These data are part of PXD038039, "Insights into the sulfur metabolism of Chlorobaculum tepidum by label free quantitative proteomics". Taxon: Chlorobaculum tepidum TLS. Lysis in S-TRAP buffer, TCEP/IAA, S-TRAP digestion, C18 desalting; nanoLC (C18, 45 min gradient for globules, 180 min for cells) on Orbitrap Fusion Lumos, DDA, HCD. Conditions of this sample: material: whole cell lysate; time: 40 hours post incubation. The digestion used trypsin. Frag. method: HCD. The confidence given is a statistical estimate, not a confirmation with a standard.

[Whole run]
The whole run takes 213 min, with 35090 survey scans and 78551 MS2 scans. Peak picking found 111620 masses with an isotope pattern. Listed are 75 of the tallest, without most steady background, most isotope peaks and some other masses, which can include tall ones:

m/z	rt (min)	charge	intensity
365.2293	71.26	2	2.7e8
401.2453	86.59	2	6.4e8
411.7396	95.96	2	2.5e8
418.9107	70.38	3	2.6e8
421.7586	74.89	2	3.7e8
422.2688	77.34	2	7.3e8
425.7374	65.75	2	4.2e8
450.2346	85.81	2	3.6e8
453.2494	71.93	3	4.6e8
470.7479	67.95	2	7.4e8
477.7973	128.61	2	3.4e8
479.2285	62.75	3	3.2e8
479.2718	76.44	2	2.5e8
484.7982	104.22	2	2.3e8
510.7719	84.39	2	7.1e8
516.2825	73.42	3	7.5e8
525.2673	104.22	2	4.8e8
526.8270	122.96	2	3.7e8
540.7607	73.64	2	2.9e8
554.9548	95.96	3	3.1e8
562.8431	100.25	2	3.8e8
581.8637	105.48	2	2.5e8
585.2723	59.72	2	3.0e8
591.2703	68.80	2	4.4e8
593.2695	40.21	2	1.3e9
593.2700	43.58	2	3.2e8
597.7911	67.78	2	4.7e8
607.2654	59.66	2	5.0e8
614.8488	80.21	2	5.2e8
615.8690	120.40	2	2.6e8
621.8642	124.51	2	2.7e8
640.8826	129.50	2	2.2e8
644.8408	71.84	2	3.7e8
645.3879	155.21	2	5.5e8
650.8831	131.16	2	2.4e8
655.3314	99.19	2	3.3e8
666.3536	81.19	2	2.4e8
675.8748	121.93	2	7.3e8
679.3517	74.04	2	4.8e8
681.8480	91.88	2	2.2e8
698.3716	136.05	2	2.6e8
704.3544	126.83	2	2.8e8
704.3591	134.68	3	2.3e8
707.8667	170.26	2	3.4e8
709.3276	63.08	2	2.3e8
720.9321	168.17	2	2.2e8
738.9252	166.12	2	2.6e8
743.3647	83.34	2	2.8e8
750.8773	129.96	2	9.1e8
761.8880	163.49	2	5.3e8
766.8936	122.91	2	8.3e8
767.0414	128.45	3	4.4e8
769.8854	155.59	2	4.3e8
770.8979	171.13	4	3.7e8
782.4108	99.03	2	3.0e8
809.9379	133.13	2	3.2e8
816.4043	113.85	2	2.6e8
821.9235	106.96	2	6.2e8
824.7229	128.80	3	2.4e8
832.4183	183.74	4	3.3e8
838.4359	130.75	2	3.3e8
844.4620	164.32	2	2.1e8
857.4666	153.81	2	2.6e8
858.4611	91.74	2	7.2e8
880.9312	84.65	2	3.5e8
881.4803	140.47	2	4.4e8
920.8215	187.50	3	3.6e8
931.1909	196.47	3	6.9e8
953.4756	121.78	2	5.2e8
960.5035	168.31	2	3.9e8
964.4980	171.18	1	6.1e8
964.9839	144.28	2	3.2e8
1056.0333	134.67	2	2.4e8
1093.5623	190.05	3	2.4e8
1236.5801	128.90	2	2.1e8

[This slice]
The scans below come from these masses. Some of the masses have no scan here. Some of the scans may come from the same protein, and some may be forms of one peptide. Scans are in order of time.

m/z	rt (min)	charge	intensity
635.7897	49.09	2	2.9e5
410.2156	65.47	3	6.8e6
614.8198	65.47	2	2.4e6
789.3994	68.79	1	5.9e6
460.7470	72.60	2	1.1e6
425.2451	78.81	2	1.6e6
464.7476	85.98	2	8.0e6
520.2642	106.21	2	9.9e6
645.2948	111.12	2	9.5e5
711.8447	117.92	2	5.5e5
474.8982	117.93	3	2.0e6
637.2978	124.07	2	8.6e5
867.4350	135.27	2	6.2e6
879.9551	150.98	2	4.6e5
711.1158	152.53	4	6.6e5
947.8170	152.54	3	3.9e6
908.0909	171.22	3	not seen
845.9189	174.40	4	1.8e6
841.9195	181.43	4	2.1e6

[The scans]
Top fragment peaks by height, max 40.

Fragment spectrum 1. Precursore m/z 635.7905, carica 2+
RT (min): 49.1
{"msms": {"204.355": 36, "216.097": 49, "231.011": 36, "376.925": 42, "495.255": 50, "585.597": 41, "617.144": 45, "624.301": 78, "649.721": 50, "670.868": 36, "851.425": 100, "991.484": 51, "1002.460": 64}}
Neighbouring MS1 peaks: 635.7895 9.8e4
Marked peaks: 495.255 y5+ | 624.301 y6+ | 851.425 y8+ | 216.097 b2+ | 991.484 y10-CH4SO+
Top hit: TNGM[+15.9949]NLEGYGAK (90%)
Protein: Toluene transport protein, putative (CT2230, Q8KAD3)

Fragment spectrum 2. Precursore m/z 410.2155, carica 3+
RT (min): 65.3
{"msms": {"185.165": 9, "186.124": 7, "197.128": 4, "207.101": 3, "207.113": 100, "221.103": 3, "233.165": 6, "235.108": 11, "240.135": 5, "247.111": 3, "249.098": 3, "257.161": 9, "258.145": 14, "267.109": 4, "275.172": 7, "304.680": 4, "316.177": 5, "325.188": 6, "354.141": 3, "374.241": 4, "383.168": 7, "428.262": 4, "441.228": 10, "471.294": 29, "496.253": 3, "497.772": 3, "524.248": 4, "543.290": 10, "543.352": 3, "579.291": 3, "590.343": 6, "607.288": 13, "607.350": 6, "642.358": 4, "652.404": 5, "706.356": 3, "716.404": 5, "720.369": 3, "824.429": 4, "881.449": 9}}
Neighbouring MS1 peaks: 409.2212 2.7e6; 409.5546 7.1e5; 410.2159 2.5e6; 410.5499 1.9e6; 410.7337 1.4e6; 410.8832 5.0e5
Marked peaks: 275.172 y2+ | 374.241 y3+ | 471.294 y4+ | 304.680 y5++ | 824.429 y7+ | 881.449 y8+ | 441.228 y8++ | 497.772 y9++ | 235.108 b2+ | 257.161 y2-H2O+ | 258.145 y2-NH3+ | 720.369 y6-NH3+ | 207.113 a2+ | 197.128 int(PV) | 249.098 int(EH-H2O) | 267.109 int(EH) | 325.188 int(PVQ) | 354.141 int(SEH)
Top hit: SFLGSEHPVQK (99%)
Protein: Phenylalanine--tRNA ligase alpha subunit (pheS, Q8KAM6)

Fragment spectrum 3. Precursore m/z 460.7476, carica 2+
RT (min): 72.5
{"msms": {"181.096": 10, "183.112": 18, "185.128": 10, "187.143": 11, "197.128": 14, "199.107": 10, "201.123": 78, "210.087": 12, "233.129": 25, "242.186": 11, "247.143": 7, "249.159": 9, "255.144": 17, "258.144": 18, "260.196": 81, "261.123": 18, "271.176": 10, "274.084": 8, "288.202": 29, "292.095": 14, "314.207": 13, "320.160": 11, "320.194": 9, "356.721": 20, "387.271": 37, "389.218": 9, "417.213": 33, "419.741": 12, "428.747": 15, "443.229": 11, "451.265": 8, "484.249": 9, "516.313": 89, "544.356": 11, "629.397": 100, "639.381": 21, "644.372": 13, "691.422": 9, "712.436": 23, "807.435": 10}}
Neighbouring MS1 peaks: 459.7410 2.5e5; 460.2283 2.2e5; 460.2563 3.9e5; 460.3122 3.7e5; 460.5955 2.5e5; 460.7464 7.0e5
Marked peaks: 288.202 y2+ | 387.271 y3+ | 516.313 y4+ | 629.397 y5+ | 292.095 b3+ | 271.176 y2-NH3+ | 712.436 y6-CH4SO+ | 274.084 b3-H2O+ | 428.747 precursor-CH4SO++
Top hit: GSM[+15.9949]LEVIR (99%)
Protein: Peptide ABC transporter, permease protein (CT1631, Q8KBZ9)

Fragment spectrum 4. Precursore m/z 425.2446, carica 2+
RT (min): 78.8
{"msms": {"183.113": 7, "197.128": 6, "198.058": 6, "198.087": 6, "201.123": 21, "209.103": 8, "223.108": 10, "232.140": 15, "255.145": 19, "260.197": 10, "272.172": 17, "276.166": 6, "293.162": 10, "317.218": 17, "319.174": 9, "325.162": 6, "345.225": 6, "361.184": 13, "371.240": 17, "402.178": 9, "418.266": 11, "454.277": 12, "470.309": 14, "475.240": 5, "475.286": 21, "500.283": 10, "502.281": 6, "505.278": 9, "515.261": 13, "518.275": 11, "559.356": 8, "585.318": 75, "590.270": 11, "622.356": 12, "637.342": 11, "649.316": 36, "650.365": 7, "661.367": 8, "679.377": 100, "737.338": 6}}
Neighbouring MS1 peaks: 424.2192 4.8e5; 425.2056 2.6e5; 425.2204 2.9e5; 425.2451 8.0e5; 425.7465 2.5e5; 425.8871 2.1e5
Marked peaks: 260.197 y2+ | 317.218 y3+ | 418.266 y4+ | 475.286 y5+ | 622.356 y6+ | 679.377 y7+ | 201.123 y4-NH3++ | 661.367 y7-H2O+ | 515.261 b6-H2O+
Top hit: AVGFGTGLK (99%)
Protein: Toluene transport protein, putative (CT2230, Q8KAD3)

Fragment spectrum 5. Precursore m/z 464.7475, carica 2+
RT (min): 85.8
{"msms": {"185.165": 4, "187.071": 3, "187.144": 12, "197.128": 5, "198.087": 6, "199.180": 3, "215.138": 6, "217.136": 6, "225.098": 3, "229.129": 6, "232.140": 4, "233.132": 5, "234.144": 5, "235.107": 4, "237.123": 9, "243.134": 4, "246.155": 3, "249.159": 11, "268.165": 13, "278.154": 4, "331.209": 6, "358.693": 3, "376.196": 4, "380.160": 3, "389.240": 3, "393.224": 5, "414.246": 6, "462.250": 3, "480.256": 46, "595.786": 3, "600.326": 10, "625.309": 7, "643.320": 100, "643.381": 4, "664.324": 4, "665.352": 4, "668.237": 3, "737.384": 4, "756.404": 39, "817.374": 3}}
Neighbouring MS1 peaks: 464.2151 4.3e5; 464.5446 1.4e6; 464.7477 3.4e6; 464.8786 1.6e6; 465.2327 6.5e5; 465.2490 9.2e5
Marked peaks: 246.155 y2+ | 393.224 y3+ | 480.256 y4+ | 643.320 y5+ | 756.404 y6+ | 229.129 y2-NH3+ | 376.196 y3-NH3+ | 462.250 y4-H2O+ | 625.309 y5-H2O+ | 268.165 b3-H2O+ | 187.144 int(TI-CO) | 197.128 int(TI-H2O) | 215.138 int(TI) | 235.107 int(SF)
Top hit: ATIYSFAR (99%)
Protein: Phenylalanine--tRNA ligase alpha subunit (pheS, Q8KAM6)

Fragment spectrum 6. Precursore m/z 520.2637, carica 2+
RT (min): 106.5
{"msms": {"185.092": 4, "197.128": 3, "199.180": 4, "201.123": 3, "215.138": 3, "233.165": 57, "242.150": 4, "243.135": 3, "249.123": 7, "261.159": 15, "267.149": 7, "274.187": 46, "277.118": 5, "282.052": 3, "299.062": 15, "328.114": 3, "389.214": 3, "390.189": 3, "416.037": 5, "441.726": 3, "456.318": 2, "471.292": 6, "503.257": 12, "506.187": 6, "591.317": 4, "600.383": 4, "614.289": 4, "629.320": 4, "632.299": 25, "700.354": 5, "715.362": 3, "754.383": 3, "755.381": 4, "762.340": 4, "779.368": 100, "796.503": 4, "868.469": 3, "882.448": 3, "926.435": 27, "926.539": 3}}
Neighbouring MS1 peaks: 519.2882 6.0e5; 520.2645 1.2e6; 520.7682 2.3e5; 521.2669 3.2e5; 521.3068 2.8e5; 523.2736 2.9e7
Marked peaks: 274.187 y2+ | 389.214 y3+ | 503.257 y4+ | 632.299 y5+ | 779.368 y6+ | 390.189 y6++ | 926.435 y7+ | 261.159 b2+ | 614.289 y5-H2O+ | 762.340 y6-NH3+ | 233.165 a2+ | 249.123 int(FE-CO) | 277.118 int(FE) | 506.187 int(FEND)
Top hit: LFFENDVR (99%)
Protein: Phenylalanine--tRNA ligase alpha subunit (pheS, Q8KAM6)

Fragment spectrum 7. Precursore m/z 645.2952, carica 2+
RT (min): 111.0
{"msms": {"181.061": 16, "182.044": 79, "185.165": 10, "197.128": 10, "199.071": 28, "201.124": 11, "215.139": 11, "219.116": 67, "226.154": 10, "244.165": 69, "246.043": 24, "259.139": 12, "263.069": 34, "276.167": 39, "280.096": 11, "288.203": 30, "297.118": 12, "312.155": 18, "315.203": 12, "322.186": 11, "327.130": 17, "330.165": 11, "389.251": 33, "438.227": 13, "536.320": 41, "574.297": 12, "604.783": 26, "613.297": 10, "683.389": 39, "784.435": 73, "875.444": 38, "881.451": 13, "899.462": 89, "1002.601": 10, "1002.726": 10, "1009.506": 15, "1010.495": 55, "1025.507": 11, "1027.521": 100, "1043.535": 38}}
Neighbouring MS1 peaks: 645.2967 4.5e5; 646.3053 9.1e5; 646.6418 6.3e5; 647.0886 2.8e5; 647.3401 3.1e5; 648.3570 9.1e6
Marked peaks: 276.167 y2+ | 389.251 y3+ | 536.320 y4+ | 683.389 y5+ | 784.435 y6+ | 899.462 y7+ | 1027.521 y8+ | 263.069 b2+ | 259.139 y2-NH3+ | 881.451 y7-H2O+ | 1009.506 y8-H2O+ | 1010.495 y8-NH3+ | 199.071 b2-CH4SO+ | 327.130 b3-CH4SO+ | 613.297 precursor-CH4SO++ | 197.128 int(IT-H2O) | 215.139 int(IT)
Top hit: DM[+15.9949]QDTFFITR (99%)
Protein: Phenylalanine--tRNA ligase alpha subunit (pheS, Q8KAM6)

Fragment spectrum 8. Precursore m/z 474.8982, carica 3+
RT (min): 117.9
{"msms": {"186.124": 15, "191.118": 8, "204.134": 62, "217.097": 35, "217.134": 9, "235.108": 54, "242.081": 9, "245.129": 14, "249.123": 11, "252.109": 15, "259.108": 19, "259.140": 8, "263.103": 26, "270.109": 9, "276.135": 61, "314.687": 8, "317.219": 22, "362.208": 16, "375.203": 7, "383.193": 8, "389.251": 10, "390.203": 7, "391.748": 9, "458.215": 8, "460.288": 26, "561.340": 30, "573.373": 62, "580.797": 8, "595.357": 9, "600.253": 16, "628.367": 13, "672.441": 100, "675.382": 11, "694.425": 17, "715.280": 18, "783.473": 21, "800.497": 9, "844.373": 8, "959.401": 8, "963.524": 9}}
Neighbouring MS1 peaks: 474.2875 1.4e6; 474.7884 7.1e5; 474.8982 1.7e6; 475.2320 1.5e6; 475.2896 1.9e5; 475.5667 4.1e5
Marked peaks: 204.134 y2+ | 317.219 y3+ | 561.340 y5+ | 675.382 y6+ | 580.797 y10++ | 263.103 b2+ | 959.401 b8+ | 186.124 y2-H2O+ | 235.108 a2+
Top hit: FDFSNHNPFIGK (99%)
Protein: Toluene transport protein, putative (CT2230, Q8KAD3)
Probably mixed in: FQVLALTR/2 at m/z 474.29, with 276.135 b2+ | 375.203 b3+ | 389.251 y3+ | 460.288 y4+ | 573.373 y5+ | 672.441 y6+ | 800.497 y7+

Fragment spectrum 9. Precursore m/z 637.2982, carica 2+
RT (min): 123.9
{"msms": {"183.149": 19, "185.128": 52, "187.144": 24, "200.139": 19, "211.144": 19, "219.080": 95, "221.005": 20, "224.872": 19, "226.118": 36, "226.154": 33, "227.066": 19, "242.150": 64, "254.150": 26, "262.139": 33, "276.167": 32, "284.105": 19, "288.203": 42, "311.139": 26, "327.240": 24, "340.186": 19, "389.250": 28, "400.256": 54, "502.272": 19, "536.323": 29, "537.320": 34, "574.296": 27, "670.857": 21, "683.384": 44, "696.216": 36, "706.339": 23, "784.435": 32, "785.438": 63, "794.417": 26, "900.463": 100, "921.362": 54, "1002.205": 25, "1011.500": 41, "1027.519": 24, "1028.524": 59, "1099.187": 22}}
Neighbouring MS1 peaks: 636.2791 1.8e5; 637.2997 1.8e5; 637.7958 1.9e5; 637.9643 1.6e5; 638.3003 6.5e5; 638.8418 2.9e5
Relative to scan 7, the neutral mass is about 15.99 Da lighter. Recurring here: scan 7's y2+, y3+, y4+, y5+, y6+ and y8+.
Marked peaks: 276.167 y2+ | 389.250 y3+ | 536.323 y4+ | 683.384 y5+ | 784.435 y6+ | 1027.519 y8+ | 219.080 a2+
Top hit: DMQDTFFITR (99%)
Protein: Phenylalanine--tRNA ligase alpha subunit (pheS, Q8KAM6)

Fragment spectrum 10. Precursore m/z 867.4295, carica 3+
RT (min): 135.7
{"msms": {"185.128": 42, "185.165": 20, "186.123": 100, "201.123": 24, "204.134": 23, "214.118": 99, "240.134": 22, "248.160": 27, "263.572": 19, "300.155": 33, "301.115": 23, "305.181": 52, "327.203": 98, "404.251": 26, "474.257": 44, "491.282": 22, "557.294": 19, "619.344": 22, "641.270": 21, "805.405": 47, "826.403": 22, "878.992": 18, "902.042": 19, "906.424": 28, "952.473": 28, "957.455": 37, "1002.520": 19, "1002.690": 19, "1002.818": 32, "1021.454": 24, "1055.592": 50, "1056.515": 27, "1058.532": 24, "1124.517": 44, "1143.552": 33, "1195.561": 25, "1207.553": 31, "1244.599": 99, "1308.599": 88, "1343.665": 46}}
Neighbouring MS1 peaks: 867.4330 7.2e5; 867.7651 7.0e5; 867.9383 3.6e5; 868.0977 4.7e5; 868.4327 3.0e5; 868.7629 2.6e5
Marked peaks: 204.134 y2+ | 305.181 y3+ | 404.251 y4+ | 491.282 y5+ | 619.344 y6+ | 805.405 y8+ | 952.473 y9+ | 1124.517 y11+ | 1195.561 y12+ | 185.128 b2+ | 300.155 b3+ | 1058.532 b10+ | 186.123 y2-H2O+ | 474.257 y5-NH3+
Top hit: LADLETDKATLSFAGDFGEQSVTGK (99%)
Protein: Toluene transport protein, putative (CT2230, Q8KAD3)

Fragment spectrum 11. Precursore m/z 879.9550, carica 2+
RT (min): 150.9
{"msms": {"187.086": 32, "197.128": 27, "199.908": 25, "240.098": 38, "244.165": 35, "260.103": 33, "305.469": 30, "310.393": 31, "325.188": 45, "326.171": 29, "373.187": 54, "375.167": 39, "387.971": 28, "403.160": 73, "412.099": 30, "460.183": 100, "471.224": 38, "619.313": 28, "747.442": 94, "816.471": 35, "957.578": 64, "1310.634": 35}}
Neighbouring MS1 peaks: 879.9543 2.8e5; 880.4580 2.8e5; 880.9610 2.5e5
Marked peaks: 747.442 y6+ | 957.578 y8+ | 240.098 b2+ | 403.160 b3+ | 460.183 b4+ | 375.167 a3+ | 197.128 int(PV) | 325.188 int(PVQ) | 326.171 int(DPL)
Top hit: [-17.0265]-QQYGLNDPLPVQYIK (90%)
Protein: Peptide ABC transporter, permease protein (CT1631, Q8KBZ9)

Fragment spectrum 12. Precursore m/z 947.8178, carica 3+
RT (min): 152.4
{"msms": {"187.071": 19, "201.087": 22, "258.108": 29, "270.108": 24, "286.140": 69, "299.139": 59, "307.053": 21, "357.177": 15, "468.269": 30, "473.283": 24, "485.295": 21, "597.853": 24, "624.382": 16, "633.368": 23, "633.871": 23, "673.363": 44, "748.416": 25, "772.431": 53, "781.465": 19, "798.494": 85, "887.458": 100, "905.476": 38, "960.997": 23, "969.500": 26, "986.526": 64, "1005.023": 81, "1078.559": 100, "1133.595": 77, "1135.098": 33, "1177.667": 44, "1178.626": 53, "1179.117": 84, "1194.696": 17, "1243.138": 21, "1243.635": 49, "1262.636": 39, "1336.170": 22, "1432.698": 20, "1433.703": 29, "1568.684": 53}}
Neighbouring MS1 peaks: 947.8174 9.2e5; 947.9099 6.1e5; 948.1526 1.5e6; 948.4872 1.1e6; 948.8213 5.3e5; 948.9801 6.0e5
Marked peaks: 485.295 y4+ | 798.494 y7+ | 1194.696 y11+ | 597.853 y11++ | 633.368 y12++ | 748.416 y14++ | 905.476 y17++ | 969.500 y18++ | 1005.023 y19++ | 1078.559 y20++ | 1135.098 y21++ | 1178.626 y22++ | 1243.138 y23++ | 1336.170 y25++ | 286.140 b3+ | 357.177 b4+ | 468.269 y4-NH3+ | 781.465 y7-NH3+ | 1177.667 y11-NH3+ | 960.997 y18-NH3++ | 187.071 int(AD) | 201.087 int(AE) | 258.108 int(ADA) | 633.871 y12++ M+1 | 1179.117 y22++ M+1 | 1243.635 y23++ M+1
Top hit: VADAESLFAQNAETEAPALDLSLPGRR (99%)
Protein: Phenylalanine--tRNA ligase alpha subunit (pheS, Q8KAM6)

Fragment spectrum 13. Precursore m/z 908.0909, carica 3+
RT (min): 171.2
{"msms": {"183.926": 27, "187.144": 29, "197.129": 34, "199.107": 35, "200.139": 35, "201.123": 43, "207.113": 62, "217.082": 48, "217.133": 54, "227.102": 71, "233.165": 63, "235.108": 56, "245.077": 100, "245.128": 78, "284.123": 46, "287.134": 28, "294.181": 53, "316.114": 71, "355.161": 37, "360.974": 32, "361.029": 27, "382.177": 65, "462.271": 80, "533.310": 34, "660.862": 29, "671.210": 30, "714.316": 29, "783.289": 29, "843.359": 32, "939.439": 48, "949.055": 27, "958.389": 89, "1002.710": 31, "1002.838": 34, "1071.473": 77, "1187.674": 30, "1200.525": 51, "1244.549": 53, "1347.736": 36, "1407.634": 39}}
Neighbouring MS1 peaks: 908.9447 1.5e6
Marked peaks: 714.316 y5+ | 843.359 y6+ | 958.389 y7+ | 1071.473 y8+ | 1200.525 y9+ | 233.165 a2+
Top hit: IFTAM[+15.9949]GFGIATGPELELDEYNFDR (60%)
Protein: Phenylalanine--tRNA ligase alpha subunit (pheS, Q8KAM6), if the peptide is right
Probably mixed in: LTPFISSMGSMMAPAFK/2 at m/z 908.44, with 294.181 y2+ | 462.271 y4+ | 533.310 y5+ | 939.439 y9+ | 1244.549 y12+

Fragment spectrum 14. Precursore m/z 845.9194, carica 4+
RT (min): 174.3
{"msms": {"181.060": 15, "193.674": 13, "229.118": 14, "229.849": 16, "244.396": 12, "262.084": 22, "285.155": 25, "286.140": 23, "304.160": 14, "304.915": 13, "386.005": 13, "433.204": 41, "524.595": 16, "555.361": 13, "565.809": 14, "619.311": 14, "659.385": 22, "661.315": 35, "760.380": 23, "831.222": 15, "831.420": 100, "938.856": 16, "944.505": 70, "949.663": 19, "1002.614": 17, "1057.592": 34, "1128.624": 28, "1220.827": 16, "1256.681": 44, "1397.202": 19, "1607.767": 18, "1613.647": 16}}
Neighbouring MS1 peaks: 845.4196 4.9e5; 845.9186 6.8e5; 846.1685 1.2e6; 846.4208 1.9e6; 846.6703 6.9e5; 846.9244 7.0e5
Marked peaks: 304.160 y2+ | 433.204 y3+ | 661.315 y5+ | 760.380 y6+ | 831.420 y7+ | 944.505 y8+ | 1057.592 y9+ | 1128.624 y10+ | 1256.681 y11+ | 1397.202 y24++ | 285.155 b3+ | 229.118 int(VE) | 262.084 int(NM[+15.9949]) | 286.140 int(GVE)
Top hit: VANM[+15.9949]GVEIDGLIKDEEEHEQALIAVLDEER (90%)
Protein: Rubrerythrin family protein (CT0830, Q8KE60)

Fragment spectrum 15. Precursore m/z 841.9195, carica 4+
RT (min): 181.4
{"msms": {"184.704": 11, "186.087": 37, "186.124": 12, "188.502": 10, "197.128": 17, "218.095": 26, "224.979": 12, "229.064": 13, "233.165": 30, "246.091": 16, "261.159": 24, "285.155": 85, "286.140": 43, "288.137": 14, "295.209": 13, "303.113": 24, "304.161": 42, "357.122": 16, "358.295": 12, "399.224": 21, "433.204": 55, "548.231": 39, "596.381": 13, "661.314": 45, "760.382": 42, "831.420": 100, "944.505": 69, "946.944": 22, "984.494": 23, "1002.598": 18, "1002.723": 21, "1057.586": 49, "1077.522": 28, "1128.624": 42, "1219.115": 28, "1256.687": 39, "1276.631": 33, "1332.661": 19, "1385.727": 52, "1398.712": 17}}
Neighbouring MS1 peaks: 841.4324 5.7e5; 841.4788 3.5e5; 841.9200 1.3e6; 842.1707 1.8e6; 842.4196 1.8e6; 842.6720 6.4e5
Relative to scan 14, the neutral mass is about 16.00 Da lighter. The peaks in common include that scan's y3+, y5+, y6+, y7+, y8+, y9+, y10+ and y11+.
Marked peaks: 304.161 y2+ | 433.204 y3+ | 548.231 y4+ | 661.314 y5+ | 760.382 y6+ | 831.420 y7+ | 944.505 y8+ | 1057.586 y9+ | 1128.624 y10+ | 1256.687 y11+ | 1385.727 y12+ | 1332.661 y23++ | 285.155 b3+ | 946.944 y16-NH3++ | 186.087 int(AN) | 218.095 int(NM-CO) | 246.091 int(NM) | 286.140 int(GVE) | 288.137 int(MGV) | 303.113 int(NMG) | 399.224 int(GVEI)
Top hit: VANMGVEIDGLIKDEEEHEQALIAVLDEER (90%)
Protein: Rubrerythrin family protein (CT0830, Q8KE60)

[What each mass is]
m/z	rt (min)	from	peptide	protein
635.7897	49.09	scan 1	TNGM[+15.9949]NLEGYGAK	Toluene transport protein, putative (Q8KAD3)
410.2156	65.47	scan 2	SFLGSEHPVQK	pheS
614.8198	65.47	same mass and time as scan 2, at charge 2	SFLGSEHPVQK	pheS
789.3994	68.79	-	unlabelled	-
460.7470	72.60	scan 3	GSM[+15.9949]LEVIR	Peptide ABC transporter, permease protein (Q8KBZ9)
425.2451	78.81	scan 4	AVGFGTGLK	Toluene transport protein, putative (Q8KAD3)
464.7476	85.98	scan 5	ATIYSFAR	pheS
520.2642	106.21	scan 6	LFFENDVR	pheS
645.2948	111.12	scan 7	DM[+15.9949]QDTFFITR	pheS
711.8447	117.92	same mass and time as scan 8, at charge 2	FDFSNHNPFIGK	Toluene transport protein, putative (Q8KAD3)
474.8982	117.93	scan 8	FDFSNHNPFIGK	Toluene transport protein, putative (Q8KAD3)
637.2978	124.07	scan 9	DMQDTFFITR	pheS
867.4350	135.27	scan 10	LADLETDKATLSFAGDFGEQSVTGK	Toluene transport protein, putative (Q8KAD3)
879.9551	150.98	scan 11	[-17.0265]-QQYGLNDPLPVQYIK	Peptide ABC transporter, permease protein (Q8KBZ9)
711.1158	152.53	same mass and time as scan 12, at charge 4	VADAESLFAQNAETEAPALDLSLPGRR	pheS
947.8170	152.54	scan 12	VADAESLFAQNAETEAPALDLSLPGRR	pheS
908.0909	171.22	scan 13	IFTAM[+15.9949]GFGIATGPELELDEYNFDR (uncertain)	pheS, if the peptide is right
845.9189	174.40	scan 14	VANM[+15.9949]GVEIDGLIKDEEEHEQALIAVLDEER	Rubrerythrin family protein (Q8KE60)
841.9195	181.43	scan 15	VANMGVEIDGLIKDEEEHEQALIAVLDEER	Rubrerythrin family protein (Q8KE60)

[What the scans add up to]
- Scans 1, 4, 8 and 10: 4 peptides of Toluene transport protein, putative (CT2230, Q8KAD3). These scans cover residues 24-35, 232-252 and 275-299 of its 465 residues.
- Scans 2, 5, 6, 7, 9 and 12: 5 peptides of Phenylalanine--tRNA ligase alpha subunit (pheS, Q8KAM6). These scans cover residues 70-107, 149-158, 227-234 and 327-334 of its 341 residues. Scan 13 may belong here too.
- Scans 3 and 11: 2 peptides of Peptide ABC transporter, permease protein (CT1631, Q8KBZ9). These scans cover residues 53-67 and 210-217 of its 321 residues.